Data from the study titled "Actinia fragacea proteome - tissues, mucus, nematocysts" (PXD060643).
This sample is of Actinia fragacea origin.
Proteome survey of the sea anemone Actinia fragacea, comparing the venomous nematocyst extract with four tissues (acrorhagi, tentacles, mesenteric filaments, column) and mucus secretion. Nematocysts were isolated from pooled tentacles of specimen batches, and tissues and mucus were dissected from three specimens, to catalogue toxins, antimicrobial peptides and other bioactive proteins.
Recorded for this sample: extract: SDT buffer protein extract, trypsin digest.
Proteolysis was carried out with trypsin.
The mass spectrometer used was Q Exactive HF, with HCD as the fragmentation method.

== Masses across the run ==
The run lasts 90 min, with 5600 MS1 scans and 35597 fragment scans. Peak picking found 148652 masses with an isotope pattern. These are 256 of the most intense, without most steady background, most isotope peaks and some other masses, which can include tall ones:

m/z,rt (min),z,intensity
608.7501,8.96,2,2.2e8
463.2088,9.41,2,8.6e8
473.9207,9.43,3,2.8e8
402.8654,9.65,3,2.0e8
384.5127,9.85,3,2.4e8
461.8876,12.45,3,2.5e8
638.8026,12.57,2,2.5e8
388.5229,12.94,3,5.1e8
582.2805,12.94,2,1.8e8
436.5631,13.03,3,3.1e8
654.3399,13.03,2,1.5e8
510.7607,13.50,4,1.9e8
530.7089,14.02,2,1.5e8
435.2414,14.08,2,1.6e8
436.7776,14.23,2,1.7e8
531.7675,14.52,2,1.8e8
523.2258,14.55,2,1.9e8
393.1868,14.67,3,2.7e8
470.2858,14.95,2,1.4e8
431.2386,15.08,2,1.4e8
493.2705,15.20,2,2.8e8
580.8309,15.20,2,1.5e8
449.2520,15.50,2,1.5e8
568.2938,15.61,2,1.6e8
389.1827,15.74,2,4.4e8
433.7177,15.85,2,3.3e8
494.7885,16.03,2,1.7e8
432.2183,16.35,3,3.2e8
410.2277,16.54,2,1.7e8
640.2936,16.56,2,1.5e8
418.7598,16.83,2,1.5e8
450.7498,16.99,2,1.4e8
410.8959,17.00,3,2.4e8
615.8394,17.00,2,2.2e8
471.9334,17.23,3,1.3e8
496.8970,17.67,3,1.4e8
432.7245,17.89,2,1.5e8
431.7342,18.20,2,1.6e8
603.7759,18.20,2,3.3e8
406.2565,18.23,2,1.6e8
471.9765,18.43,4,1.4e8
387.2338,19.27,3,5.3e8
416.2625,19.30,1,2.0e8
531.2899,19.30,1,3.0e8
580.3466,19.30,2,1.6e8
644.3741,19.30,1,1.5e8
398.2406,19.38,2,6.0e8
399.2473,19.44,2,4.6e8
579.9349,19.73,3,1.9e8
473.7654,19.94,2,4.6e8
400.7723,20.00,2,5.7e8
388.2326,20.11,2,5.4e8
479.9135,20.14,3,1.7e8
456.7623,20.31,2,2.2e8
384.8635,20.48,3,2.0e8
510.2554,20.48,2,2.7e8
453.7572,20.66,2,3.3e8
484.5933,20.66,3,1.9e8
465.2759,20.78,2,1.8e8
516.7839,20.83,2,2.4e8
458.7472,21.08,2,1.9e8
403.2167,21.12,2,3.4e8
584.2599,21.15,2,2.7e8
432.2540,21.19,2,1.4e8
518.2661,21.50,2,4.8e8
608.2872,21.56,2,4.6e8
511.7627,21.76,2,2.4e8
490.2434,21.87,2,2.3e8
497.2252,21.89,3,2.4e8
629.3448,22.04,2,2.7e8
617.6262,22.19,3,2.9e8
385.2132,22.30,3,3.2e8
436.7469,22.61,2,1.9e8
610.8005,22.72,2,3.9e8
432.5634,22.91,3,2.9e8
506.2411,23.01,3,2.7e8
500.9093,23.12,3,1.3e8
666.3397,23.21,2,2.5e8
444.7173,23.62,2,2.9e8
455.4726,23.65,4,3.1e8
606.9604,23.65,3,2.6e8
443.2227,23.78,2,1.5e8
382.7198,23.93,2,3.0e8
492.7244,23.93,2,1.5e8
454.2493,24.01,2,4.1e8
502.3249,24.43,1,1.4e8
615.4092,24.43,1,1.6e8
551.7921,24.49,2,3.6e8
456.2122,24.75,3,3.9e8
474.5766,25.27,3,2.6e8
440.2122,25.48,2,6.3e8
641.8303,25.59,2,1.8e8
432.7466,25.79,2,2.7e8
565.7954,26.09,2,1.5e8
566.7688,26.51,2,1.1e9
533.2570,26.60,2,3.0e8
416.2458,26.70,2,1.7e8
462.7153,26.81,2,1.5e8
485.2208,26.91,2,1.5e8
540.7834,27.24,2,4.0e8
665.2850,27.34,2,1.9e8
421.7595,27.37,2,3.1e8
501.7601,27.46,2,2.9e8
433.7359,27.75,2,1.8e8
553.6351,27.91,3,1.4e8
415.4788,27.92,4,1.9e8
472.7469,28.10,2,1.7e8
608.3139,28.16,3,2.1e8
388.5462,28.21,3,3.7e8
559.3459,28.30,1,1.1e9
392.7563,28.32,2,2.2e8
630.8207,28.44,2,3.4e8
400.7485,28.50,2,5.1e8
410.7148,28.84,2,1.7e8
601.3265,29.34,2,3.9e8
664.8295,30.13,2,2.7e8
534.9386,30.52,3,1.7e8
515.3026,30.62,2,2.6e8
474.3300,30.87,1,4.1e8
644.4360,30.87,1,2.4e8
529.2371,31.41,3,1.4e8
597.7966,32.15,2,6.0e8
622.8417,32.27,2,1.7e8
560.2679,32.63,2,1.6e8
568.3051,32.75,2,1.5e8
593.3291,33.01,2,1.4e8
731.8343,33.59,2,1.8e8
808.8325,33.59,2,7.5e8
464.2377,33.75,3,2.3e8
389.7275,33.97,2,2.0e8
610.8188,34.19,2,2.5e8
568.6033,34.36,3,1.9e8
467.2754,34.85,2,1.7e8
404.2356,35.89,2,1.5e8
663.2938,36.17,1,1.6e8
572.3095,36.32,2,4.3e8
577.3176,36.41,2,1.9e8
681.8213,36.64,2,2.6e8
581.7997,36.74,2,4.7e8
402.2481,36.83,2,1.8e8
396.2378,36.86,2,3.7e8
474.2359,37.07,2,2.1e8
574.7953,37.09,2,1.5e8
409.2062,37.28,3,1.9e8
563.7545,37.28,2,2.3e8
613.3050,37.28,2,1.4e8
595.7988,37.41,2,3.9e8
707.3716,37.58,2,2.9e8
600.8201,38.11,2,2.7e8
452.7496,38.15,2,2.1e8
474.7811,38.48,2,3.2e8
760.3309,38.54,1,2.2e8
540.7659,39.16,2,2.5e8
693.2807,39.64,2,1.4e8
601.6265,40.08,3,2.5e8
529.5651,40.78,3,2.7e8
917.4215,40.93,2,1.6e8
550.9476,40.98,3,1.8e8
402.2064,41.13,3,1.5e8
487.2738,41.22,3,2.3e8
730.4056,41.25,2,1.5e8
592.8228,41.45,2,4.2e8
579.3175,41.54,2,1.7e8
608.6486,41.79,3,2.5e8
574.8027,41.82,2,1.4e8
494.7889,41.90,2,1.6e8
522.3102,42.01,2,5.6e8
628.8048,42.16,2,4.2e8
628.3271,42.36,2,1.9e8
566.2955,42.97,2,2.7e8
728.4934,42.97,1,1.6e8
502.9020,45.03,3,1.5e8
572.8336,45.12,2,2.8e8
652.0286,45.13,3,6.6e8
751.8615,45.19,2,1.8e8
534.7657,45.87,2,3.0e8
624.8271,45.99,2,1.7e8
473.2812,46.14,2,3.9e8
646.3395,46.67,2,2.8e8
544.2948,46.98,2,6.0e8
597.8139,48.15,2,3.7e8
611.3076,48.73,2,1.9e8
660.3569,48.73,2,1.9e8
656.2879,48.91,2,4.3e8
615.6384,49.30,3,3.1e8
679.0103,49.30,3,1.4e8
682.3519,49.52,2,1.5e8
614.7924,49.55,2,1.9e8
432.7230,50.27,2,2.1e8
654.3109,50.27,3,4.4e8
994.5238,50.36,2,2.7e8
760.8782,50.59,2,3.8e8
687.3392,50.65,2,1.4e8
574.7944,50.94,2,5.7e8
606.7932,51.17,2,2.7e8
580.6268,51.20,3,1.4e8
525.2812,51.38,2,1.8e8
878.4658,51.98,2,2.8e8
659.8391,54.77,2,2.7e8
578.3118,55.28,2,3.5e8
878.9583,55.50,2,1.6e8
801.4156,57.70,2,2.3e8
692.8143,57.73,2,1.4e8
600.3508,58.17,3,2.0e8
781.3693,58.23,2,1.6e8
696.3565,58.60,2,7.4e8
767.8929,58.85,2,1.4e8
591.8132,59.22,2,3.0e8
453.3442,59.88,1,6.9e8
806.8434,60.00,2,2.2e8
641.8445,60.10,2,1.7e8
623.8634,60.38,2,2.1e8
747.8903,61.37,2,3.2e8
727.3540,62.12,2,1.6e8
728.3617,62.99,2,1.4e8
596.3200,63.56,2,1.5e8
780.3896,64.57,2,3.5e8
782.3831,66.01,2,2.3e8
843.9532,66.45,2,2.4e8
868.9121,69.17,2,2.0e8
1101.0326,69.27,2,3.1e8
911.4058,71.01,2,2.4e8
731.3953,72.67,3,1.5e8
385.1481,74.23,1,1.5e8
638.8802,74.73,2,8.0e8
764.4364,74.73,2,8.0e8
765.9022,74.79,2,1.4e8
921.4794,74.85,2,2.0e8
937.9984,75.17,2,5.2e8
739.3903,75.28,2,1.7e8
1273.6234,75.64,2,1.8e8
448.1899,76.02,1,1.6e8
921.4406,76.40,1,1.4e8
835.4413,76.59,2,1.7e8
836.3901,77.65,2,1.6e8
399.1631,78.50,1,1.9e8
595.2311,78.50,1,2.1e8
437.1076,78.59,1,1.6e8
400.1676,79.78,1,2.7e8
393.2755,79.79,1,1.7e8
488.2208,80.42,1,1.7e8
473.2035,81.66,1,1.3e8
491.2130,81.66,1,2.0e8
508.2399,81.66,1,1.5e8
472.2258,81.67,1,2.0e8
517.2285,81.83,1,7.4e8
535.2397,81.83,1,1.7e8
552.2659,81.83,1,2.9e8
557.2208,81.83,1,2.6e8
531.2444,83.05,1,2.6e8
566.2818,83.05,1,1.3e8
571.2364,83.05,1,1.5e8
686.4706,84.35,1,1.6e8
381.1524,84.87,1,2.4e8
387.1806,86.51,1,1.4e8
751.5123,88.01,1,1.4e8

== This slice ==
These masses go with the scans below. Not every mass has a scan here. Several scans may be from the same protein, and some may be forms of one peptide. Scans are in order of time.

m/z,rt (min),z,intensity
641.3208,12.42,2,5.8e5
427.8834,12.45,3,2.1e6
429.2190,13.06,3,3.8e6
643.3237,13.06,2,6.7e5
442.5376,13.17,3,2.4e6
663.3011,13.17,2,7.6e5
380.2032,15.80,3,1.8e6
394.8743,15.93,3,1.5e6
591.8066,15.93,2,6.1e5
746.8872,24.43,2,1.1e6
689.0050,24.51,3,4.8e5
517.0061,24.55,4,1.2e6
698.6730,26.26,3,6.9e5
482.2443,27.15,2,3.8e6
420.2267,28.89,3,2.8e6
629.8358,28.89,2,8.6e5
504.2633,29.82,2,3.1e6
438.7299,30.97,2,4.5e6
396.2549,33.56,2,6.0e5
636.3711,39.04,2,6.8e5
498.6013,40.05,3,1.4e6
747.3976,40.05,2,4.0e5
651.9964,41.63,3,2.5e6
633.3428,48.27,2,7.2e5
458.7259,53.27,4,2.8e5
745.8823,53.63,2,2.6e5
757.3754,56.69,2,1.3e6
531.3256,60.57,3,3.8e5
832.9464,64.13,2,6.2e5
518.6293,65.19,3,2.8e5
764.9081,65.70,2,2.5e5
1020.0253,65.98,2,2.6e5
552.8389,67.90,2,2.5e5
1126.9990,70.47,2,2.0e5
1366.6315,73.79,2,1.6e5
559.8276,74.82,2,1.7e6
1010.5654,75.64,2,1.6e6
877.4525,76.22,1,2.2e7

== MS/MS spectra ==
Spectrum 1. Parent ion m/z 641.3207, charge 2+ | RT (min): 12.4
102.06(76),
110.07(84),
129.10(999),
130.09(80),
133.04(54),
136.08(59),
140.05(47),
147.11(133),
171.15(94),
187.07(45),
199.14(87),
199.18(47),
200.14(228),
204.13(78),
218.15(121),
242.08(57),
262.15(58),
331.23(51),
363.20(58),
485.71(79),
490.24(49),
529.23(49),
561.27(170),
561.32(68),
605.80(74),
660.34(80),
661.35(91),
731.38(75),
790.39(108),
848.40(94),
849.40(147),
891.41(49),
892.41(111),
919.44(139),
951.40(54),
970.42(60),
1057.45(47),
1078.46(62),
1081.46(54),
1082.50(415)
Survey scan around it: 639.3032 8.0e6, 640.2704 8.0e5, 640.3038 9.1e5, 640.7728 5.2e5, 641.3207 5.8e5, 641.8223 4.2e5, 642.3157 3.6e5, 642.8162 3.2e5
Marked peaks: 102.06 imm E; 129.10 y1-H2O; 130.09 y1-NH3; 136.08 imm Y; 147.11 y1; 200.14 b2; 218.15 y2; 331.23 y3; 363.20 b3; 561.32 y5; 605.80 y10++; 790.39 y7; 919.44 y8; 951.40 b8; 1082.50 y9
Potential peptides:
1. AKYENDTEIAK 0.99
Protein: Flotillin-1-like (LOC116308665, A0A6P8JF55, Actinia tenebrosa)

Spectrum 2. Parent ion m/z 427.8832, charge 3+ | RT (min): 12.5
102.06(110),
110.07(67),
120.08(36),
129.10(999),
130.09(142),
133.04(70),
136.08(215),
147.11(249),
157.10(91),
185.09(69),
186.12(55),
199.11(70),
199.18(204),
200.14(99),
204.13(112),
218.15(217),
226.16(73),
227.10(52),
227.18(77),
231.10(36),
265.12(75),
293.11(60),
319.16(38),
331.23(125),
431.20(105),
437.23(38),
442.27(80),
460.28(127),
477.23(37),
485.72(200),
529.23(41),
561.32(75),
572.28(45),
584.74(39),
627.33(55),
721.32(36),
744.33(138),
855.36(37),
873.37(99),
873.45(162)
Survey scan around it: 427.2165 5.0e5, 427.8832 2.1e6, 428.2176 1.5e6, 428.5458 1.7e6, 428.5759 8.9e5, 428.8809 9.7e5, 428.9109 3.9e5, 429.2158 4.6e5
The same neutral mass as scan 1, at another charge and at about the same time. Recurring here: scan 1's b2, y1, y2, y3 and y5.
Marked peaks: 102.06 imm E; 129.10 y1-H2O; 130.09 y1-NH3; 136.08 imm Y; 147.11 y1; 200.14 b2; 218.15 y2; 331.23 y3; 442.27 y4-H2O; 460.28 y4; 561.32 y5; 721.32 b6
Potential peptides:
1. AKYENDTEIAK 0.99
Protein: Flotillin-1-like (LOC116308665, A0A6P8JF55, Actinia tenebrosa)

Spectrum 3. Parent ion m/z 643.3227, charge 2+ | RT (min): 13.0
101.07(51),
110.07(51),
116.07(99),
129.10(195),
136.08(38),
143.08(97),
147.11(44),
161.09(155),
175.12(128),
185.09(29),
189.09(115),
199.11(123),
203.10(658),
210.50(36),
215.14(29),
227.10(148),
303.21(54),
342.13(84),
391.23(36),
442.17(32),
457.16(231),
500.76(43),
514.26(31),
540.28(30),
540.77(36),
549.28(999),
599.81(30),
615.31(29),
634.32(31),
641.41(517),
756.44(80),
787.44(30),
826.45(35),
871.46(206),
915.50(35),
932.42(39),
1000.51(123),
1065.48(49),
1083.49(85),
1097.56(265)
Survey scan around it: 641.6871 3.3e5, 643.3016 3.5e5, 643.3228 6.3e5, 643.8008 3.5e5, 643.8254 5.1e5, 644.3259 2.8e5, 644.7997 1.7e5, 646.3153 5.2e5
Marked peaks: 101.07 imm Q; 161.09 a2; 175.12 y1; 189.09 b2; 199.11 internal TP; 227.10 internal PE; 303.21 y2; 342.13 internal PED; 457.16 internal PEDD; 500.76 y8++; 540.28 y9-H2O++; 540.77 y9-NH3++; 549.28 y9++; 599.81 y10++; 634.32 parent-H2O++; 641.41 y5; 756.44 y6; 871.46 y7; 1000.51 y8; 1097.56 y9
Potential peptides:
1. STPEDDPQLKR 0.99
Protein: Uncharacterized protein LOC116293405 (LOC116293405, A0A6P8HNS4, Actinia tenebrosa)

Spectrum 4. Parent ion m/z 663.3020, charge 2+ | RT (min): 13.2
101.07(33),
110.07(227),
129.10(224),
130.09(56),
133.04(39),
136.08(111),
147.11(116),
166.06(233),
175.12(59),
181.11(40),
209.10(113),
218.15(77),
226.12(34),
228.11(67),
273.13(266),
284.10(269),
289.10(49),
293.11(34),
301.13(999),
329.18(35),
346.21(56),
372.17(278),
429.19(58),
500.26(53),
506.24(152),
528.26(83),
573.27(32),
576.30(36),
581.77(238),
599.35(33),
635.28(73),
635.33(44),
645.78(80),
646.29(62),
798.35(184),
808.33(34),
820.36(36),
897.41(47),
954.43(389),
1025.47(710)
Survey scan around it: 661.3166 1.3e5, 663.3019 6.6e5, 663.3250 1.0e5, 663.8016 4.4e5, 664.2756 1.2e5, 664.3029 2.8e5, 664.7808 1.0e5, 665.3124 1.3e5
Marked peaks: 101.07 imm Q; 110.07 imm H; 129.10 y1-H2O; 130.09 y1-NH3; 133.04 imm C(cam); 136.08 imm Y; 147.11 y1; 181.11 internal HA-CO; 209.10 internal HA; 218.15 y2; 273.13 a2; 289.10 internal C(+57.02)Q; 293.11 internal YE; 301.13 b2; 329.18 y3-NH3; 346.21 y3; 372.17 b3; 429.19 b4; 500.26 a5; 506.24 y4; 528.26 b5; 581.77 y10++; 635.28 y5; 798.35 y6; 820.36 b7; 897.41 y7; 954.43 y8; 1025.47 y9
Potential peptides:
1. YHAGVYEC(+57.02)QAK 0.99
Protein: Titin-like (LOC116306908, A0A6P8J4I3, Actinia tenebrosa)

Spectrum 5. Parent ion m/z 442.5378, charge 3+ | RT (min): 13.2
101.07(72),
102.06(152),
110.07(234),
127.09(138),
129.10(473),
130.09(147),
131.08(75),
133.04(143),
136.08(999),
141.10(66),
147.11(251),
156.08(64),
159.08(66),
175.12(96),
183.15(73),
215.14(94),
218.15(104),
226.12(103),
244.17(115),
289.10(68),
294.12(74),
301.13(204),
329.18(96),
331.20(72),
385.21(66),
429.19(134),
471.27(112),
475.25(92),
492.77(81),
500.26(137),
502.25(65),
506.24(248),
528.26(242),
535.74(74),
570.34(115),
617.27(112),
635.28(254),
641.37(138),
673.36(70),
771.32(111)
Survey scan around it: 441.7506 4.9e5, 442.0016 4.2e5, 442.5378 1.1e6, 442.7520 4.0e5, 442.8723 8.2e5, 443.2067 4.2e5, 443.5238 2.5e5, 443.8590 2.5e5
The same neutral mass as scan 4, at another charge and at about the same time. Recurring here: scan 4's b2, b4, b5, y1, y2, y4 and y5.
Marked peaks: 101.07 imm Q; 102.06 imm E; 110.07 imm H; 129.10 y1-H2O; 130.09 y1-NH3; 133.04 imm C(cam); 136.08 imm Y; 147.11 y1; 218.15 y2; 289.10 internal C(+57.02)Q; 301.13 b2; 329.18 y3-NH3; 429.19 b4; 500.26 a5; 506.24 y4; 528.26 b5; 617.27 y5-H2O; 635.28 y5
Potential peptides:
1. YHAGVYEC(+57.02)QAK 0.99
Protein: Titin-like (LOC116306908, A0A6P8J4I3, Actinia tenebrosa)

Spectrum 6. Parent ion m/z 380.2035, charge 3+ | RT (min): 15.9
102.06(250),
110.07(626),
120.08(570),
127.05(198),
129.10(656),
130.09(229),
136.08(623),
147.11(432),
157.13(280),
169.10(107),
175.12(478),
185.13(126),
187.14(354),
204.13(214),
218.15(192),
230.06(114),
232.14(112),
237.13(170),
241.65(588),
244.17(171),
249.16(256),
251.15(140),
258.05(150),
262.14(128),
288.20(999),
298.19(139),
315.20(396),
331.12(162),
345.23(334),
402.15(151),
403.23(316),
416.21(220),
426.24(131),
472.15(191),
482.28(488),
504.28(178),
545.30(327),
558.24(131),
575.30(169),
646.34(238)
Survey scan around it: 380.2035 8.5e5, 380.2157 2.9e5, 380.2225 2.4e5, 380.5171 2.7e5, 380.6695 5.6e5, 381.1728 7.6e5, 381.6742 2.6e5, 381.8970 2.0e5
Marked peaks: none made
Potential peptides: no reliable match

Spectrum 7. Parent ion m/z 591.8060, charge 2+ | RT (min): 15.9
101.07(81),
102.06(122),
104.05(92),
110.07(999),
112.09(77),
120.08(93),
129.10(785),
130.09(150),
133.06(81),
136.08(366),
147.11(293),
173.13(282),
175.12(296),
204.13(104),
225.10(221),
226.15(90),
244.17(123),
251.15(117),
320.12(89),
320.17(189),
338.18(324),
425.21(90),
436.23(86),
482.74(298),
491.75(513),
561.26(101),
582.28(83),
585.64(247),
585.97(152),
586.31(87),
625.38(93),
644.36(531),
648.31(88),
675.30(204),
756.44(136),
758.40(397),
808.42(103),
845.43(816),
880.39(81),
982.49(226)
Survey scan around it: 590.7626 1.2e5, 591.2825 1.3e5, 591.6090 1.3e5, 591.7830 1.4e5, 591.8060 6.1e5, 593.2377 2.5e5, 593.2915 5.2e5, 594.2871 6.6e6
Marked peaks: 110.07 imm H; 112.09 imm R-NH3; 173.13 a2; 175.12 y1; 225.10 internal HS; 251.15 internal IH; 320.17 b3-H2O; 338.18 b3; 425.21 b4; 482.74 y8-H2O++; 491.75 y8++; 644.36 y5; 758.40 y6; 845.43 y7; 982.49 y8
Potential peptides:
1. SIHSNPVLC(+57.02)R 0.99
Protein: Rap1 GTPase-GDP dissociation stimulator 1-like isoform X1 (LOC116288099, A0A6P8HDP8, Actinia tenebrosa)

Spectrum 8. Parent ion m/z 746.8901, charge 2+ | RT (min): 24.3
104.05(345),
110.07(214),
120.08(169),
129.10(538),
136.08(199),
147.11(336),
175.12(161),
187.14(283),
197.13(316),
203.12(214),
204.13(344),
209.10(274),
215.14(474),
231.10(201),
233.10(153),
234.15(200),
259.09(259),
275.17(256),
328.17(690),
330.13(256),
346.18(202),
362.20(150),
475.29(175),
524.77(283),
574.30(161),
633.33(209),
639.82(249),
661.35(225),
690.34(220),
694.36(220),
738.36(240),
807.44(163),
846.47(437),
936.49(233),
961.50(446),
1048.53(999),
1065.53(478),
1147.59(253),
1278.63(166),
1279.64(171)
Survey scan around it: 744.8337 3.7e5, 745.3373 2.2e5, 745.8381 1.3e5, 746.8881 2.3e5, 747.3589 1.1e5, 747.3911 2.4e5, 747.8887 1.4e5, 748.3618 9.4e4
Marked peaks: 104.05 imm M; 129.10 y1-H2O; 147.11 y1; 187.14 a2; 197.13 b2-H2O; 215.14 b2; 233.10 internal TM; 234.15 y2; 328.17 b3-H2O; 346.18 b3; 362.20 y4; 475.29 y5; 524.77 y11++; 574.30 y12++; 639.82 y13++; 661.35 y7; 690.34 y14++; 846.47 y9; 961.50 y10; 1048.53 y11; 1147.59 y12; 1278.63 y13; 1279.64 y13 isotope
Potential peptides:
1. ITMVSN(+0.98)GKGEIGASK 0.99
Protein: Flotillin-1-like (LOC116308665, A0A6P8JF55, Actinia tenebrosa)

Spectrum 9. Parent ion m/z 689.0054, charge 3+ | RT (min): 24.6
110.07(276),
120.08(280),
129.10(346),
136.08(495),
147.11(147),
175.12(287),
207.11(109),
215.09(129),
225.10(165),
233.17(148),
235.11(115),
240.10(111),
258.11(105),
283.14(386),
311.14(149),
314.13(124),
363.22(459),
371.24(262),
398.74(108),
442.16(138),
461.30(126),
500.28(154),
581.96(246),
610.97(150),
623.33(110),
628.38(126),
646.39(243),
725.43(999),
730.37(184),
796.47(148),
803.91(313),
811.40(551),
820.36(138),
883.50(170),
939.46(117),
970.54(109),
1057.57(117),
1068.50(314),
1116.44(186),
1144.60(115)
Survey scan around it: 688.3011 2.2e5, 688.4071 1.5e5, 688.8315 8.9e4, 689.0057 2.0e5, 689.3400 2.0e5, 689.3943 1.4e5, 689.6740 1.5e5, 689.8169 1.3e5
Marked peaks: 110.07 imm H; 120.08 imm F; 136.08 imm Y; 175.12 y1; 207.11 a2; 225.10 internal SH; 235.11 b2; 363.22 y6++; 371.24 y3; 398.74 y7++; 500.28 y4; 581.96 y16+++; 610.97 y17+++; 623.33 y12++; 628.38 y5; 725.43 y6; 730.37 y14++; 796.47 y7; 803.91 y15++; 820.36 b7; 883.50 y8; 970.54 y9; 1057.57 y10; 1144.60 y11
Potential peptides:
1. YASHFDVTSSSSAPKEPVR 0.99
Protein: Arsenite methyltransferase (LOC116304912, A0A6P8IX11, Actinia tenebrosa)

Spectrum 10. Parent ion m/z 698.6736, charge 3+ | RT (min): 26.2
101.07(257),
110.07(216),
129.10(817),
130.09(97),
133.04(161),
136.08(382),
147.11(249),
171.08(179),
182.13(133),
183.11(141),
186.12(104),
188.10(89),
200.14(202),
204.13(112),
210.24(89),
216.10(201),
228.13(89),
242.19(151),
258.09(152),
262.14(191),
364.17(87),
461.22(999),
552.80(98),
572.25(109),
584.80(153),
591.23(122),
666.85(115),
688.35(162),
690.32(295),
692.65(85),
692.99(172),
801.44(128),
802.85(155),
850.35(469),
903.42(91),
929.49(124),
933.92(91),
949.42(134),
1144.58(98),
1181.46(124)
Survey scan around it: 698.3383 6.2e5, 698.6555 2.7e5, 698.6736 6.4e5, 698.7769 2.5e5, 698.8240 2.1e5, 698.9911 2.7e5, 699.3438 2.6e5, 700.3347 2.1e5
Marked peaks: 101.07 imm Q; 129.10 y1-H2O; 130.09 y1-NH3; 133.04 imm C(cam); 147.11 y1; 186.12 y2-H2O; 188.10 internal TN-CO; 204.13 y2; 216.10 internal TN; 242.19 b2; 258.09 internal PC(+57.02); 364.17 y3; 461.22 y4; 572.25 y5-NH3; 688.35 b6; 690.32 y6; 801.44 b7; 850.35 y7; 929.49 b8; 949.42 y8; 1144.58 b10
Potential peptides:
1. LKTTEDLQTNVC(+57.02)TQPC(+57.02)GK picked at isotope +1 0.99
Protein: Arsenite methyltransferase (LOC116304912, A0A6P8IX11, Actinia tenebrosa)

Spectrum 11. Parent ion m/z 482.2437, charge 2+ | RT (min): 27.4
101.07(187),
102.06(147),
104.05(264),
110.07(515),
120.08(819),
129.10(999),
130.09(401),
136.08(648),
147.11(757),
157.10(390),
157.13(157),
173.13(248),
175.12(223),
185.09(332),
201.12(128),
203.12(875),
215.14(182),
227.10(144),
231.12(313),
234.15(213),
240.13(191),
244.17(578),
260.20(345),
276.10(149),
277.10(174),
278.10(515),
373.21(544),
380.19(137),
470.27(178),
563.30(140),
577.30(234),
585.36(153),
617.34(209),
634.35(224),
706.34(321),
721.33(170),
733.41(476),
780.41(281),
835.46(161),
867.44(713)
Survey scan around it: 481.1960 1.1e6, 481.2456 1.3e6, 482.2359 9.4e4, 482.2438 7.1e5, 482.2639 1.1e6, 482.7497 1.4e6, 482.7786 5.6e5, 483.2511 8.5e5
Marked peaks: 102.06 imm E; 120.08 imm F; 129.10 y1-H2O; 130.09 y1-NH3; 147.11 y1; 240.13 b3-H2O; 373.21 y3; 577.30 y5; 706.34 y6
Potential peptides:
1. GSIEGFPEK 0.99
Protein: Arsenite methyltransferase (LOC116304912, A0A6P8IX11, Actinia tenebrosa)

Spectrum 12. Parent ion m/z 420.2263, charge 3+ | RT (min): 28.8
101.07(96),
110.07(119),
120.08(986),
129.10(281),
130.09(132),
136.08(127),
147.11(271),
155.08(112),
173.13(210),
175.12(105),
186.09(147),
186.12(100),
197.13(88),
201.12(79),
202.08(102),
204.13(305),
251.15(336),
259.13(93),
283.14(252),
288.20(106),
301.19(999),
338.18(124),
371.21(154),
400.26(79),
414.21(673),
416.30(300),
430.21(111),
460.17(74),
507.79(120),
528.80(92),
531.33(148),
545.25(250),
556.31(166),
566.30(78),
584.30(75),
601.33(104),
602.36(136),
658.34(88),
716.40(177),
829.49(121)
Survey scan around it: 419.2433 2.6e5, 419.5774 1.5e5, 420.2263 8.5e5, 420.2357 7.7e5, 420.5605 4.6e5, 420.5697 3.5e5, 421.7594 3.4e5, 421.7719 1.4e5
Marked peaks: 110.07 imm H; 129.10 y1-H2O; 130.09 y1-NH3; 136.08 imm Y; 147.11 y1; 155.08 internal PG; 173.13 internal IS-CO; 186.12 y2-H2O; 197.13 internal VP; 201.12 internal IS; 202.08 internal SN; 204.13 y2; 251.15 b2; 301.19 y3; 400.26 y4; 414.21 b3; 430.21 b7++; 545.25 b4; 584.30 y6-NH3; 601.33 y6; 658.34 b5
Potential peptides:
1. LHYMISNVPGK 0.99
Protein: Uncharacterized protein LOC116291200 (LOC116291200, A0A6P8HNJ6, Actinia tenebrosa)
Probably co-isolated: FPGQLNADLRK [z=3] - 416.30 y3; 531.33 y4; 602.36 y5; 716.40 y6; 829.49 y7

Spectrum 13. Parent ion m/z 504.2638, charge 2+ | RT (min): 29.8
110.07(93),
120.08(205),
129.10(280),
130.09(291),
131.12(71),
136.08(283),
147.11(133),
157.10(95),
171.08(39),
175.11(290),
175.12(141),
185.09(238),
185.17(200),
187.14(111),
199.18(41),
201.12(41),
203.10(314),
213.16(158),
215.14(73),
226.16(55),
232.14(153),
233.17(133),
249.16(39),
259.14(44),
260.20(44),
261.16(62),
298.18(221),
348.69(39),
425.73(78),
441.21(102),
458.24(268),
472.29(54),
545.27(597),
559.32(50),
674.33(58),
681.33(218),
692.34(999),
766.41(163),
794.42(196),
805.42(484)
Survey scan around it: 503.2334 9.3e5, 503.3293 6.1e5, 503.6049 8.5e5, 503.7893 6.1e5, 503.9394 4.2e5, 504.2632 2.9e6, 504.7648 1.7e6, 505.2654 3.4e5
Marked peaks: 120.08 imm F; 175.11 a2; 175.12 y1; 185.09 b2-H2O; 187.14 internal TI-CO; 203.10 b2; 215.14 internal TI; 232.14 y2; 233.17 internal IF-CO; 261.16 internal IF; 298.18 b3-H2O; 441.21 y4-NH3; 458.24 y4; 545.27 y5; 674.33 y6-H2O; 692.34 y6; 805.42 y7
Potential peptides:
1. TTIFSPEGR 0.99
Protein: Proteasome subunit alpha type (LOC116295882, A0A6P8HWG9, Actinia tenebrosa)

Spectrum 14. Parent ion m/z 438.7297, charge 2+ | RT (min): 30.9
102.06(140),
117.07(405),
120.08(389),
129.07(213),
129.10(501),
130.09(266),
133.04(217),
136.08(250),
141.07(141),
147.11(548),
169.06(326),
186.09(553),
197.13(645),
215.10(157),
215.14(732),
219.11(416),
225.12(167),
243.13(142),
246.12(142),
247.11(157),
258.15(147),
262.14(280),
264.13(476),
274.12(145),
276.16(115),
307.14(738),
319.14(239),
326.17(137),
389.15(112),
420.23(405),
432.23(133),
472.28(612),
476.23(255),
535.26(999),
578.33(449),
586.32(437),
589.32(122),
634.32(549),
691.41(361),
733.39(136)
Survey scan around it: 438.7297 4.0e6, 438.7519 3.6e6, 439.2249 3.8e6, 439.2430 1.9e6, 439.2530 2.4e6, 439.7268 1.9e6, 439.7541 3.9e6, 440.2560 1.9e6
Marked peaks: 102.06 a1; 129.10 y1-H2O; 130.09 y1-NH3; 133.04 imm C(cam); 147.11 y1; 215.14 a2; 225.12 b2-H2O; 243.13 b2; 307.14 y2; 389.15 internal DLC(+57.02); 420.23 y3; 535.26 y4; 634.32 y5
Potential peptides:
1. ELVDLC(+57.02)K 0.99
Protein: Arsenite methyltransferase (LOC116304912, A0A6P8IX11, Actinia tenebrosa)

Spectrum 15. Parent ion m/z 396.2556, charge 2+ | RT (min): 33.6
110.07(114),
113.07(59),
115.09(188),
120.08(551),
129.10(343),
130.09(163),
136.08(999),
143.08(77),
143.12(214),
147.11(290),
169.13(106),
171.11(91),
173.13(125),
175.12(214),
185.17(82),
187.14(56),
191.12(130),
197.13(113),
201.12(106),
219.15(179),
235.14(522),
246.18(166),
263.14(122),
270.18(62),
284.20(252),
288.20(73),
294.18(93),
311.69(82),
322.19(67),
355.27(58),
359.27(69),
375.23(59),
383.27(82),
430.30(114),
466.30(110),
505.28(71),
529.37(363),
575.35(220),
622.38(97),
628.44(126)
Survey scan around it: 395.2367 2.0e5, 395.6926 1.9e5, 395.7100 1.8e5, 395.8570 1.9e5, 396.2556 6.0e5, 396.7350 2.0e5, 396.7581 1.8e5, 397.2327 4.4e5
Marked peaks: 129.10 y1-H2O; 130.09 y1-NH3; 136.08 imm Y; 143.12 internal VA-CO; 147.11 y1; 171.11 internal VA; 235.14 a2; 246.18 y2; 263.14 b2; 270.18 internal VVA; 284.20 internal VAL; 359.27 y3; 383.27 internal VVAL; 430.30 y4; 529.37 y5; 628.44 y6
Potential peptides:
1. YVVALVK 0.98
Protein: RNA-binding protein 26-like (LOC116287797, A0A6P8H4J5, Actinia tenebrosa)

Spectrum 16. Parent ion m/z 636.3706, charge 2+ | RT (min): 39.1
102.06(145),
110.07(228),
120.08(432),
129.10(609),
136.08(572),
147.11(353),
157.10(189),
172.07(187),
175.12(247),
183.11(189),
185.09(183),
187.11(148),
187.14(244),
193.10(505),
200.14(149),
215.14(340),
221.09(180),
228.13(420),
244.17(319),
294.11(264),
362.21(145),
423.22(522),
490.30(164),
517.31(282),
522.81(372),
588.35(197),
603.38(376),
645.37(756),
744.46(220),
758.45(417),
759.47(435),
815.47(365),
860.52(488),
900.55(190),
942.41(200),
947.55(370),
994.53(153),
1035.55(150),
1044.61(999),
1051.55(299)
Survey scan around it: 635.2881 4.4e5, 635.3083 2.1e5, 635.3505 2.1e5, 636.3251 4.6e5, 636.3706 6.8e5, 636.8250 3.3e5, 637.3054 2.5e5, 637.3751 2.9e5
Marked peaks: 175.12 y1; 200.14 a2; 228.13 b2; 490.30 y4; 522.81 y10++; 603.38 y5; 759.47 y7; 860.52 y8; 947.55 y9; 1044.61 y10
Potential peptides:
1. INPSTGVILTTR 0.99
Protein: Protocadherin-like protein (LOC116305706, A0A6P8J133, Actinia tenebrosa)

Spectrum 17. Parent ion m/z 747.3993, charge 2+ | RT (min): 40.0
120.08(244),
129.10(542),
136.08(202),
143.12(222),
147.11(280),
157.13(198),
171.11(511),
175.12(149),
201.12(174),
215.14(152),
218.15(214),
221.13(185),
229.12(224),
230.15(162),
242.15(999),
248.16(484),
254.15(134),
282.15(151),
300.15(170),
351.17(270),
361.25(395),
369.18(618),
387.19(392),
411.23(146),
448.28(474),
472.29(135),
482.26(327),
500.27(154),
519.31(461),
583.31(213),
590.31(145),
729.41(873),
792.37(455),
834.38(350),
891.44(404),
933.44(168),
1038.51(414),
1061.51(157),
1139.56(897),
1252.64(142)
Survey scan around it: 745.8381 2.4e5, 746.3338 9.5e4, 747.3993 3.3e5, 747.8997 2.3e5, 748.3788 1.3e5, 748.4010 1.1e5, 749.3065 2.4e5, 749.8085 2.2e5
Marked peaks: 120.08 imm F; 129.10 y1-H2O; 143.12 a2; 147.11 y1; 171.11 b2; 201.12 y2-NH3; 218.15 y2; 242.15 b3; 590.31 y5; 792.37 y7; 891.44 y8; 1038.51 y9; 1139.56 y10; 1252.64 y11
Potential peptides:
1. GLAITFVSDEKDAK 0.99
Protein: RNA helicase (LOC116303995, A0A6P8IRB1, Actinia tenebrosa)

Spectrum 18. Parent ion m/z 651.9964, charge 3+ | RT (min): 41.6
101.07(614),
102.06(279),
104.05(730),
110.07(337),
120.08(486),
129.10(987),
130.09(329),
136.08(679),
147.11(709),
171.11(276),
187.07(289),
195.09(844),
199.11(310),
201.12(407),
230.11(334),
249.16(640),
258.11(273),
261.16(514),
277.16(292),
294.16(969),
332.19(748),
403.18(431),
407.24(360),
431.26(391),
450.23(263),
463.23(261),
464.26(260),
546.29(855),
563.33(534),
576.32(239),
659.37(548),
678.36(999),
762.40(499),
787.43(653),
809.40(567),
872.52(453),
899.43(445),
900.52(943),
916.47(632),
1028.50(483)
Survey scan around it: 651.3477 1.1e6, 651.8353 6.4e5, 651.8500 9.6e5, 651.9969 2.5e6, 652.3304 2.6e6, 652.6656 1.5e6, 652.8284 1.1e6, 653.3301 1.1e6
Marked peaks: none made
Potential peptides: unknown

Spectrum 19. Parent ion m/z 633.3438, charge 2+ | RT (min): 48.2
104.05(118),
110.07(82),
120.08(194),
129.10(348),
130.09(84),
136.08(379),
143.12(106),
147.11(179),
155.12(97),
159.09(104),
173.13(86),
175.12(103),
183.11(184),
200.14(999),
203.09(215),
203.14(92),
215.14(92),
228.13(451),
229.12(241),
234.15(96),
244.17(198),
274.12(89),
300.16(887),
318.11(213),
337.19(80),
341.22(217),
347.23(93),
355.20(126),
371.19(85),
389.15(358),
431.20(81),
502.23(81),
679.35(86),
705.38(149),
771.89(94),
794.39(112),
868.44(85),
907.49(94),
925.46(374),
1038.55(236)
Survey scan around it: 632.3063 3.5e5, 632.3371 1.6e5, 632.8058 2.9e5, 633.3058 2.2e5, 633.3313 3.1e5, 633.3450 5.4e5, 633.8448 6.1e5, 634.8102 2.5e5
Marked peaks: 129.10 y1-H2O; 130.09 y1-NH3; 136.08 imm Y; 147.11 y1; 200.14 a2; 228.13 b2; 234.15 y2; 341.22 b3; 347.23 y3; 705.38 y7; 868.44 y8; 925.46 y9; 1038.55 y10
Potential peptides:
1. NLLGYSAAELSK 0.99
Protein: ETS-related transcription factor Elf-2-like (LOC116303140, A0A6P8INS3, Actinia tenebrosa)

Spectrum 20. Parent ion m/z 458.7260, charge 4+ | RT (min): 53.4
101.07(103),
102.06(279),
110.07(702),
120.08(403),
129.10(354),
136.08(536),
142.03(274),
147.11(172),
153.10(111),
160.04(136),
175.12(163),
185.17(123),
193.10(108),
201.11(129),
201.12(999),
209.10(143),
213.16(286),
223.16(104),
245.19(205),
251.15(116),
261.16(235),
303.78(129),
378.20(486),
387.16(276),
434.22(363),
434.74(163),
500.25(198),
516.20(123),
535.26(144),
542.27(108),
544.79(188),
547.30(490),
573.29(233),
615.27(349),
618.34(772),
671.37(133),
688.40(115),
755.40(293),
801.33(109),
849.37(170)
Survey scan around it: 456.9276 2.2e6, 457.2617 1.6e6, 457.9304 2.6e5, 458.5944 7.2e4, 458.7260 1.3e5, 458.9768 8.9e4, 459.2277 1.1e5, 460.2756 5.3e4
Marked peaks: 102.06 imm E; 110.07 imm H; 136.08 imm Y; 175.12 y1; 201.12 a2; 209.10 internal HA; 223.16 internal LH-CO; 251.15 internal LH; 378.20 y7++; 387.16 internal RDD; 434.22 y4; 434.74 y8++; 500.25 b4; 516.20 internal RDDE; 535.26 y14+++; 544.79 y10++; 547.30 y5; 615.27 b5; 618.34 y6; 755.40 y7; 801.33 b7
Potential peptides:
1. DIRDDEGYLHALGMAR 0.99
Protein: Flotillin-1-like (LOC116308665, A0A6P8JF55, Actinia tenebrosa)

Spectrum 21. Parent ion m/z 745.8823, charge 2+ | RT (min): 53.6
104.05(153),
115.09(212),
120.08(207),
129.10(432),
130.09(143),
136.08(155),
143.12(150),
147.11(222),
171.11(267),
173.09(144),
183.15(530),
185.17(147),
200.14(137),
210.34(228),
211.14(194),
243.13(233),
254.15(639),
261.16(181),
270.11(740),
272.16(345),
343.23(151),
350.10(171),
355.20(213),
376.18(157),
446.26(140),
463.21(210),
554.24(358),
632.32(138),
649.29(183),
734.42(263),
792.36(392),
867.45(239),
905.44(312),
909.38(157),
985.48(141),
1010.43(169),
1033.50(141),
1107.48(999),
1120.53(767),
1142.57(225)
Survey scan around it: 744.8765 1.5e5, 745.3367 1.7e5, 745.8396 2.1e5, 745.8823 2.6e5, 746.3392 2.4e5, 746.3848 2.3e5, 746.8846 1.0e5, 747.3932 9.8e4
Marked peaks: 129.10 y1-H2O; 130.09 y1-NH3; 147.11 y1; 254.15 b3-H2O; 272.16 b3; 446.26 y4; 632.32 y6; 792.36 y7; 905.44 y8; 1033.50 y9; 1120.53 y10
Potential peptides:
1. ASLVSQLC(+57.02)ADVAEK 0.99
Protein: BRO1 domain-containing protein BROX-like (LOC116297724, A0A6P8IAX6, Actinia tenebrosa)

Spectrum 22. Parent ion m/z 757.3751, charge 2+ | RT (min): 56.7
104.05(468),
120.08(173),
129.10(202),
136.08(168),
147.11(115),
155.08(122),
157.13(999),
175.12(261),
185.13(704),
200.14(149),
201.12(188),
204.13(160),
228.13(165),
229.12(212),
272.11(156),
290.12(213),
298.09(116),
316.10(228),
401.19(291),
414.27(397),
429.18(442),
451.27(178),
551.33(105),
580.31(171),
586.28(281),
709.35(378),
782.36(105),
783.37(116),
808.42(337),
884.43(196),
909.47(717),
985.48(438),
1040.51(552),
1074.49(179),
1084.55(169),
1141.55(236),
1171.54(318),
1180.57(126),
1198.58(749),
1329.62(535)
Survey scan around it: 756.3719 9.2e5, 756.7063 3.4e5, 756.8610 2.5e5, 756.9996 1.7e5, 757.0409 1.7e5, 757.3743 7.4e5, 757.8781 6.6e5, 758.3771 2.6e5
Marked peaks: 104.05 imm M; 136.08 imm Y; 157.13 a2; 175.12 y1; 185.13 b2; 201.12 internal TV; 229.12 internal VE; 272.11 internal MGT-H2O; 290.12 internal MGT; 451.27 y3; 580.31 y4; 709.35 y5; 808.42 y6; 909.47 y7; 1040.51 y8; 1141.55 y9; 1180.57 y10-H2O; 1198.58 y10; 1329.62 y11
Potential peptides:
1. AIMGTMTVEEIYR 0.99
Protein: Flotillin-1-like (LOC116308665, A0A6P8JF55, Actinia tenebrosa)

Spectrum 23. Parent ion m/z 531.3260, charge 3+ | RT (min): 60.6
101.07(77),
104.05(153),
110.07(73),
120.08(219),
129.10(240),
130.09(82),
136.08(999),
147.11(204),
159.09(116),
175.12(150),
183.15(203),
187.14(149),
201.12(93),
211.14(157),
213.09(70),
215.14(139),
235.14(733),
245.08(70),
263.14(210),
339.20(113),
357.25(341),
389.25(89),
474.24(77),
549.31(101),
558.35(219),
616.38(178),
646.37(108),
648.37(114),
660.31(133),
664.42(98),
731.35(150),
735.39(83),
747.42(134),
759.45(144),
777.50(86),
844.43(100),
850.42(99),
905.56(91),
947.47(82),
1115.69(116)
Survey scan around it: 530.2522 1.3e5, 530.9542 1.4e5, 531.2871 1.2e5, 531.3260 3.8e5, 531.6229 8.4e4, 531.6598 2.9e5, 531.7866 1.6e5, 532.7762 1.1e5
Marked peaks: 101.07 imm Q; 110.07 imm H; 129.10 y1-H2O; 130.09 y1-NH3; 136.08 imm Y; 147.11 y1; 183.15 internal PL-CO; 187.14 internal LT-CO; 211.14 internal PL; 215.14 internal LT; 235.14 a2; 263.14 b2; 339.20 internal PLQ; 357.25 y3; 389.25 y7++; 558.35 y10++; 646.37 internal PLQLGH; 664.42 y6; 777.50 y7; 905.56 y8; 1115.69 y10
Potential peptides:
1. YVLTPLQLGHIPLK 0.99
Protein: C3 and PZP-like alpha-2-macroglobulin domain-containing protein 8 (LOC116306501, A0A6P8J4K2, Actinia tenebrosa)

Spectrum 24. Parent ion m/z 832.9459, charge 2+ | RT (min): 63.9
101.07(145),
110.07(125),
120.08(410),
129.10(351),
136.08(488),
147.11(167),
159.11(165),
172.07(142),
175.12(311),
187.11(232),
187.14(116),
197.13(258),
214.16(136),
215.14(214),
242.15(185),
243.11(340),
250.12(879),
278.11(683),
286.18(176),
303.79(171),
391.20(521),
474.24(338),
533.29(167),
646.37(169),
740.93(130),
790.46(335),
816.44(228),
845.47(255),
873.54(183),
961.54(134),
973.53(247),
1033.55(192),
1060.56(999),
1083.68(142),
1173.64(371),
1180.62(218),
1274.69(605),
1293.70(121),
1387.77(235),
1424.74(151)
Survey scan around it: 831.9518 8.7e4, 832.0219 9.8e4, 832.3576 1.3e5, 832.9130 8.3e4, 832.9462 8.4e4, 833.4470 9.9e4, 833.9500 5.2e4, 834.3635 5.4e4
Marked peaks: 101.07 imm Q; 136.08 imm Y; 175.12 y1; 187.14 internal LT-CO; 197.13 internal LT-H2O; 214.16 internal QL-CO; 215.14 internal LT; 242.15 internal QL; 250.12 a2; 278.11 b2; 391.20 b3; 474.24 b4-H2O; 533.29 y4; 646.37 y5; 845.47 y7; 973.53 y8; 1060.56 y9; 1173.64 y10; 1274.69 y11; 1387.77 y12
Potential peptides:
1. NYLTISQAQLNMLR 0.99
Protein: Carbonic anhydrase (LOC116297796, A0A6P8I9V5, Actinia tenebrosa)

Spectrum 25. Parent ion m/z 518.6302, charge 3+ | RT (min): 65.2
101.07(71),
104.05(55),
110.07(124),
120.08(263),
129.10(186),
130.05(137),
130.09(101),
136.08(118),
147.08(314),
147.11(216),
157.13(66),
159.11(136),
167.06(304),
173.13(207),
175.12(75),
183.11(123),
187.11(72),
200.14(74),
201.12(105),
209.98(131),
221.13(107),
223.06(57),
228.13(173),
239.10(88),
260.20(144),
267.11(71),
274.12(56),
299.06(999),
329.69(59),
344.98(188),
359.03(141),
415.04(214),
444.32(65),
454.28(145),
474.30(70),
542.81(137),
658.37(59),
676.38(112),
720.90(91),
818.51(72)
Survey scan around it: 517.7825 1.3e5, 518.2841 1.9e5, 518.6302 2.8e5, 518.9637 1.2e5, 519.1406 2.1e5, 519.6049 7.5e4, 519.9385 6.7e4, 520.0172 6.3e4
Marked peaks: 101.07 imm Q; 110.07 imm H; 120.08 imm F; 129.10 y1-H2O; 130.09 y1-NH3; 147.11 y1; 200.14 a2; 228.13 b2; 260.20 y2; 444.32 y4; 542.81 y9++; 720.90 y12++; 818.51 y7
Potential peptides:
1. LNLEHEFVQAILK 0.99
Protein: Uncharacterized protein LOC116293405 (LOC116293405, A0A6P8HNS4, Actinia tenebrosa)

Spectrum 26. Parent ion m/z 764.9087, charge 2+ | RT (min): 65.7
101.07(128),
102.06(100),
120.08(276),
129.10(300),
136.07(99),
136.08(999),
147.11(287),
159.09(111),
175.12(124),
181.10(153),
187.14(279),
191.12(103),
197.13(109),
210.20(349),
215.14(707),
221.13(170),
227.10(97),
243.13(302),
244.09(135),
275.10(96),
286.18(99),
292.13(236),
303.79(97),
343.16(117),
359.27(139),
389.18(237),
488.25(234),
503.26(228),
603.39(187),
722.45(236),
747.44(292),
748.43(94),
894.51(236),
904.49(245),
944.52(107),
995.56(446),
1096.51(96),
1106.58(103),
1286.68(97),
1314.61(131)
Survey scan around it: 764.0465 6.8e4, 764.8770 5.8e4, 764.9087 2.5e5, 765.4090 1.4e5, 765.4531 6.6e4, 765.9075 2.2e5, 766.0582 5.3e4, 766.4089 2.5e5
Marked peaks: 101.07 imm Q; 102.06 a1; 120.08 imm F; 129.10 y1-H2O; 136.08 imm Y; 147.11 y1; 215.14 a2; 243.13 b2; 292.13 internal YQ; 359.27 y3; 389.18 internal FGSP; 603.39 y5; 747.44 y7; 894.51 y8; 995.56 y9; 1106.58 y10-NH3; 1286.68 y11
Potential peptides:
1. EIYQTFGSPFLVK 0.99
Protein: Ubiquitin carboxyl-terminal hydrolase (LOC116292686, A0A6P8HTE0, Actinia tenebrosa)

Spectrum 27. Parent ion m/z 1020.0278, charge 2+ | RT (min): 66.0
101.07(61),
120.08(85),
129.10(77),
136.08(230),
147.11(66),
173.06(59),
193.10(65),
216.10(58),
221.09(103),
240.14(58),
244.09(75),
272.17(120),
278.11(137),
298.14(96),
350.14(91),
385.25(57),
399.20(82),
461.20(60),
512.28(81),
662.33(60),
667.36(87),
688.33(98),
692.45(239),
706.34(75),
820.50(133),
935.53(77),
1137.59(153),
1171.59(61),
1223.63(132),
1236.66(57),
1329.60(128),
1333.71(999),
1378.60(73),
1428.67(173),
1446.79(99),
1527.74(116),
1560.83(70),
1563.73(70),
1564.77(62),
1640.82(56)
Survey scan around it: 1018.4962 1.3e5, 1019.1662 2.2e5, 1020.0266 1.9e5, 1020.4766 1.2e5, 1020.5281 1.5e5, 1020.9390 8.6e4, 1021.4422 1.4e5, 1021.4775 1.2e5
Marked peaks: 101.07 imm Q; 136.08 imm Y; 216.10 internal DQ-CO; 244.09 internal DQ; 272.17 y2; 278.11 internal YN; 298.14 b3-H2O; 385.25 y3; 461.20 b4-H2O; 667.36 y12++; 688.33 b6-H2O; 692.45 y6; 706.34 b6; 820.50 y7; 935.53 y8; 1137.59 y10; 1236.66 y11; 1329.60 b12-H2O; 1333.71 y12; 1446.79 y13; 1560.83 y14
Potential peptides:
1. ESVYNLPVSDDQPPLLPR 0.99
Protein: Uncharacterized protein LOC116304888 (LOC116304888, A0A6P8ITJ1, Actinia tenebrosa)

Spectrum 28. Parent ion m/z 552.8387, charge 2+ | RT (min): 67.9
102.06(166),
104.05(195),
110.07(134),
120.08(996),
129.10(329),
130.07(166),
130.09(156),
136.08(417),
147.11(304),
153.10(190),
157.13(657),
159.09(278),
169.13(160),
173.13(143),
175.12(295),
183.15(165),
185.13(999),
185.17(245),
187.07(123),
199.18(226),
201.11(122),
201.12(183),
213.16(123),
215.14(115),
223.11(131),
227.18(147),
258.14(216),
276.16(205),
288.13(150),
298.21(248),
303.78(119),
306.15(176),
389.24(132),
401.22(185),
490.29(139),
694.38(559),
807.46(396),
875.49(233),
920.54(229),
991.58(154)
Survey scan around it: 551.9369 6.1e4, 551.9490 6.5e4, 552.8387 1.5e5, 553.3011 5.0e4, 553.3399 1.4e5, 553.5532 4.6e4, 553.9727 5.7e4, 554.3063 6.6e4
Marked peaks: 102.06 imm E; 120.08 imm F; 129.10 y1-H2O; 130.09 y1-NH3; 147.11 y1; 157.13 a2; 185.13 b2; 199.18 internal LL-CO; 215.14 internal TI; 227.18 internal LL; 258.14 y2-H2O; 276.16 y2; 288.13 internal GFT-H2O; 298.21 b3; 306.15 internal GFT; 389.24 y3; 490.29 y4; 694.38 y6; 807.46 y7; 920.54 y8; 991.58 y9
Potential peptides:
1. LALLGFTIEK 0.99
Protein: Uncharacterized protein LOC116293405 (LOC116293405, A0A6P8HNS4, Actinia tenebrosa)

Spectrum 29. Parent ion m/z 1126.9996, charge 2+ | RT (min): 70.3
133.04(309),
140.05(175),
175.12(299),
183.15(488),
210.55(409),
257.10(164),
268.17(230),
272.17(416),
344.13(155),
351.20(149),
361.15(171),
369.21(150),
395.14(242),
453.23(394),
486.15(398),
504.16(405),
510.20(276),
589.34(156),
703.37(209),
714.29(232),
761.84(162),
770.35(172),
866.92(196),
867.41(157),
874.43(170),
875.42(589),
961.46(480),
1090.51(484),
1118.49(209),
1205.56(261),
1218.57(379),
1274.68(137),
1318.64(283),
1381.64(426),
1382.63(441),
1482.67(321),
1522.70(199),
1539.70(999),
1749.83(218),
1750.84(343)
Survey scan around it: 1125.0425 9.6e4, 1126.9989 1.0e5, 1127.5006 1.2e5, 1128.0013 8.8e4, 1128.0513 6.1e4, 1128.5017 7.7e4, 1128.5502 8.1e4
Marked peaks: 133.04 imm C(cam); 175.12 y1; 257.10 b2; 268.17 internal PLG; 344.13 b3; 361.15 internal LSC(+57.02); 369.21 internal PLGT; 453.23 y3; 486.15 b4-H2O; 504.16 b4; 703.37 y5; 714.29 b6; 761.84 y13-NH3++; 770.35 y13++; 866.92 y15-NH3++; 874.43 y7; 875.42 y15++; 961.46 y8; 1090.51 y9; 1118.49 parent-NH3++; 1218.57 y10; 1381.64 y11; 1382.63 y11 isotope; 1482.67 y12; 1539.70 y13; 1749.83 y15; 1750.84 y15 isotope
Potential peptides:
1. C(+39.99)LSC(+57.02)PLGTYQESGNHLFMR 0.75
Protein: Uncharacterized protein LOC116308701 (LOC116308701, A0A6P8J5P9, Actinia tenebrosa), if the peptide is right

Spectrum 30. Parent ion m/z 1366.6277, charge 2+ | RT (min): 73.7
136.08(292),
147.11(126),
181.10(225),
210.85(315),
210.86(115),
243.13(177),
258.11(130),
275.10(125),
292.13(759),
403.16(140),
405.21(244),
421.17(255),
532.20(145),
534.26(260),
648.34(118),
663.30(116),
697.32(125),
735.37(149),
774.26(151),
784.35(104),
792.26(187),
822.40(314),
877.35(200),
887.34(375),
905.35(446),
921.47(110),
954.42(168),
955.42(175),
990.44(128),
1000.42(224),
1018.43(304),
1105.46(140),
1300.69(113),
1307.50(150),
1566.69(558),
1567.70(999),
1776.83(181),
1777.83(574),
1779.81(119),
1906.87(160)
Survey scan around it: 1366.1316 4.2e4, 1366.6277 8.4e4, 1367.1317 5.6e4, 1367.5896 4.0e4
Marked peaks: 136.08 imm Y; 147.11 y1; 243.13 internal LE; 258.11 internal QE; 275.10 b2-NH3; 292.13 b2; 403.16 internal EYQ-H2O; 405.21 b3; 421.17 internal EYQ; 534.26 b4; 648.34 y5; 697.32 b5; 735.37 y6; 784.35 y13++; 822.40 y7; 921.47 y8; 954.42 b7; 955.42 b7 isotope; 1567.70 y13; 1777.83 y15; 1906.87 y16
Potential peptides:
1. YQLEYQEPIPC(+57.02)EQ(+0.98)MVSSLC(+57.02)DLK picked at isotope +1 0.85
Protein: Proteasome subunit alpha type (LOC116295882, A0A6P8HWG9, Actinia tenebrosa)

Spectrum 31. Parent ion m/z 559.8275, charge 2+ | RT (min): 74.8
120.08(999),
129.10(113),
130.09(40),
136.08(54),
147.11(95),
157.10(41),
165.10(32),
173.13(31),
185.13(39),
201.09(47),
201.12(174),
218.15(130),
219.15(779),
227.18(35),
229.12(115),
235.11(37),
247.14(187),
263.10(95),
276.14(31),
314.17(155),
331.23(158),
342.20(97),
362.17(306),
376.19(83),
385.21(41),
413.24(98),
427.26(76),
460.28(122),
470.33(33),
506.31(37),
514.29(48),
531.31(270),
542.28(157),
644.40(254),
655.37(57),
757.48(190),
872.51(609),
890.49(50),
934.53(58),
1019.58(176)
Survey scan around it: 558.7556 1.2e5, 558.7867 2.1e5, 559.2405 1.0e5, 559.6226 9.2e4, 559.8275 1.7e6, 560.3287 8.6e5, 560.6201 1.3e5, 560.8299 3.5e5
Marked peaks: 120.08 imm F; 129.10 y1-H2O; 130.09 y1-NH3; 147.11 y1; 185.13 internal LA; 201.09 internal AE; 201.12 y2-NH3; 218.15 y2; 219.15 a2; 227.18 internal LL; 229.12 internal DL; 235.11 internal FD-CO; 247.14 b2; 263.10 internal FD; 314.17 internal LAE; 331.23 y3; 342.20 internal DLL; 362.17 b3; 376.19 internal FDL; 385.21 internal AELA; 413.24 internal DLLA; 427.26 internal LLAE; 460.28 y4; 514.29 y5-NH3; 531.31 y5; 644.40 y6; 757.48 y7; 872.51 y8; 1019.58 y9
Potential peptides:
1. VFDLLAELAK 0.99
Protein: Rap1 GTPase-GDP dissociation stimulator 1-like isoform X1 (LOC116288099, A0A6P8HDP8, Actinia tenebrosa)

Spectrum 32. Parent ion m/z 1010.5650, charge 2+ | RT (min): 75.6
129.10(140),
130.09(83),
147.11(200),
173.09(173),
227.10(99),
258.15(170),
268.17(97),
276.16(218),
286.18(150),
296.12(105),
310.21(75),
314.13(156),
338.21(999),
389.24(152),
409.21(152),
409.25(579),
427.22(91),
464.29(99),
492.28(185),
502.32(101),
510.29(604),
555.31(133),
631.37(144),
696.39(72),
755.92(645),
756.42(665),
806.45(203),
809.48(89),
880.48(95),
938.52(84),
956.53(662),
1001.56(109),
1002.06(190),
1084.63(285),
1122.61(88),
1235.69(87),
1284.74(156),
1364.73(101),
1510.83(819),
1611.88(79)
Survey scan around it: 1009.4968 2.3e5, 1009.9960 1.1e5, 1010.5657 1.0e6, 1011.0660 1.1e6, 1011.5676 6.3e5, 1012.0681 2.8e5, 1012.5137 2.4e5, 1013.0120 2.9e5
Marked peaks: 129.10 y1-H2O; 130.09 y1-NH3; 147.11 y1; 173.09 internal AT; 227.10 internal PE; 258.15 y2-H2O; 268.17 internal LAT-H2O; 276.16 y2; 286.18 internal LAT; 296.12 internal PES-H2O; 310.21 a3; 314.13 internal PES; 338.21 b3; 389.24 y3; 409.25 b4; 427.22 internal PESI; 492.28 b5-H2O; 502.32 y4; 510.29 b5; 555.31 internal PESIK; 631.37 y5; 755.92 y13++; 756.42 y13++ isotope; 806.45 y14++; 938.52 y8-H2O; 956.53 y8; 1001.56 parent-H2O++; 1002.06 parent-NH3++; 1084.63 y9; 1284.74 y11; 1510.83 y13; 1611.88 y14
Potential peptides:
1. (-17.03)-QILATPESIKPLDELLEK 0.99
Protein: Uncharacterized protein LOC116293405 (LOC116293405, A0A6P8HNS4, Actinia tenebrosa)

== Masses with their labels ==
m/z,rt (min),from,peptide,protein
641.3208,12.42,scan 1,AKYENDTEIAK,Flotillin-1-like (A0A6P8JF55)
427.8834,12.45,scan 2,AKYENDTEIAK,Flotillin-1-like (A0A6P8JF55)
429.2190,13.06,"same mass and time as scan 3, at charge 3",STPEDDPQLKR,Uncharacterized protein LOC116293405 (A0A6P8HNS4)
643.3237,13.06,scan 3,STPEDDPQLKR,Uncharacterized protein LOC116293405 (A0A6P8HNS4)
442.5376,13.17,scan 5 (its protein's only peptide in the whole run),YHAGVYEC(+57.02)QAK,Titin-like (A0A6P8J4I3) (rests on one peptide)
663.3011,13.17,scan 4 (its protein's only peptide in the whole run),YHAGVYEC(+57.02)QAK,Titin-like (A0A6P8J4I3) (rests on one peptide)
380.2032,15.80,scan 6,unlabelled,-
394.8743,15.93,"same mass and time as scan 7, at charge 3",SIHSNPVLC(+57.02)R,Rap1 GTPase-GDP dissociation stimulator 1-like isoform X1 (A0A6P8HDP8)
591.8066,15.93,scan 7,SIHSNPVLC(+57.02)R,Rap1 GTPase-GDP dissociation stimulator 1-like isoform X1 (A0A6P8HDP8)
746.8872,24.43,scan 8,ITMVSN(+0.98)GKGEIGASK,Flotillin-1-like (A0A6P8JF55)
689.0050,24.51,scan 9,YASHFDVTSSSSAPKEPVR,Arsenite methyltransferase (A0A6P8IX11)
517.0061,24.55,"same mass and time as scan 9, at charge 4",YASHFDVTSSSSAPKEPVR,Arsenite methyltransferase (A0A6P8IX11)
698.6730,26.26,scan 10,LKTTEDLQTNVC(+57.02)TQPC(+57.02)GK picked at isotope +1,Arsenite methyltransferase (A0A6P8IX11)
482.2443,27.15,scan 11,GSIEGFPEK,Arsenite methyltransferase (A0A6P8IX11)
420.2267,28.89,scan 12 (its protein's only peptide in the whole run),LHYMISNVPGK,Uncharacterized protein LOC116291200 (A0A6P8HNJ6) (rests on one peptide)
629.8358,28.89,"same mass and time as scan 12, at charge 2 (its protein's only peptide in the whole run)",LHYMISNVPGK,Uncharacterized protein LOC116291200 (A0A6P8HNJ6) (rests on one peptide)
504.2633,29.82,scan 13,TTIFSPEGR,Proteasome subunit alpha type (A0A6P8HWG9)
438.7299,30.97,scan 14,ELVDLC(+57.02)K,Arsenite methyltransferase (A0A6P8IX11)
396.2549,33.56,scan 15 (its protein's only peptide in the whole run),YVVALVK,RNA-binding protein 26-like (A0A6P8H4J5) (rests on one peptide)
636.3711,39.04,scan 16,INPSTGVILTTR,Protocadherin-like protein (A0A6P8J133)
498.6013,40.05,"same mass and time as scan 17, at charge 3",GLAITFVSDEKDAK,RNA helicase (A0A6P8IRB1)
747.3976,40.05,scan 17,GLAITFVSDEKDAK,RNA helicase (A0A6P8IRB1)
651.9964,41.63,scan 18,unlabelled,-
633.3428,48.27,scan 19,NLLGYSAAELSK,ETS-related transcription factor Elf-2-like (A0A6P8INS3)
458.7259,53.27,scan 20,DIRDDEGYLHALGMAR,Flotillin-1-like (A0A6P8JF55)
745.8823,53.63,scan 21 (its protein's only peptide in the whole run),ASLVSQLC(+57.02)ADVAEK,BRO1 domain-containing protein BROX-like (A0A6P8IAX6) (rests on one peptide)
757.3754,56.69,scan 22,AIMGTMTVEEIYR,Flotillin-1-like (A0A6P8JF55)
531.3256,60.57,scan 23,YVLTPLQLGHIPLK,C3 and PZP-like alpha-2-macroglobulin domain-containing protein 8 (A0A6P8J4K2)
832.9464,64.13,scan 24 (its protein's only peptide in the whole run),NYLTISQAQLNMLR,Carbonic anhydrase (A0A6P8I9V5) (rests on one peptide)
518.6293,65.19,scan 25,LNLEHEFVQAILK,Uncharacterized protein LOC116293405 (A0A6P8HNS4)
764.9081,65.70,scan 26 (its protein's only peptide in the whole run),EIYQTFGSPFLVK,Ubiquitin carboxyl-terminal hydrolase (A0A6P8HTE0) (rests on one peptide)
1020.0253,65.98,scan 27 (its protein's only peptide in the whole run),ESVYNLPVSDDQPPLLPR,Uncharacterized protein LOC116304888 (A0A6P8ITJ1) (rests on one peptide)
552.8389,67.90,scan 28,LALLGFTIEK,Uncharacterized protein LOC116293405 (A0A6P8HNS4)
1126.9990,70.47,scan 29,C(+39.99)LSC(+57.02)PLGTYQESGNHLFMR (uncertain),"Uncharacterized protein LOC116308701 (A0A6P8J5P9), if the peptide is right"
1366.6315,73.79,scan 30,YQLEYQEPIPC(+57.02)EQ(+0.98)MVSSLC(+57.02)DLK picked at isotope +1,Proteasome subunit alpha type (A0A6P8HWG9)
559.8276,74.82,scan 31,VFDLLAELAK,Rap1 GTPase-GDP dissociation stimulator 1-like isoform X1 (A0A6P8HDP8)
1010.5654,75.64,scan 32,(-17.03)-QILATPESIKPLDELLEK,Uncharacterized protein LOC116293405 (A0A6P8HNS4)
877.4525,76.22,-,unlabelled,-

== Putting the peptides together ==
- Scans 1, 2, 8, 20 and 22: 4 peptides of Flotillin-1-like (LOC116308665, A0A6P8JF55, Actinia tenebrosa). These scans cover residues 112-124, 155-170, 203-213 and 380-394 of its 428 residues.
- Scans 3, 25, 28 and 32: 4 peptides of Uncharacterized protein LOC116293405 (LOC116293405, A0A6P8HNS4, Actinia tenebrosa). These scans cover residues 140-152, 287-304, 336-345 and 406-416 of its 468 residues.
- Scans 7 and 31: 2 peptides of Rap1 GTPase-GDP dissociation stimulator 1-like isoform X1 (LOC116288099, A0A6P8HDP8, Actinia tenebrosa). These scans cover residues 69-78 and 194-203 of its 628 residues.
- Scans 9, 10, 11 and 14: 4 peptides of Arsenite methyltransferase (LOC116304912, A0A6P8IX11, Actinia tenebrosa). These scans cover residues 28-45, 222-228, 285-293 and 323-341 of its 373 residues.
- Scans 13 and 30: 2 peptides of Proteasome subunit alpha type (LOC116295882, A0A6P8HWG9, Actinia tenebrosa). These scans cover residues 9-17 and 97-118 of its 255 residues.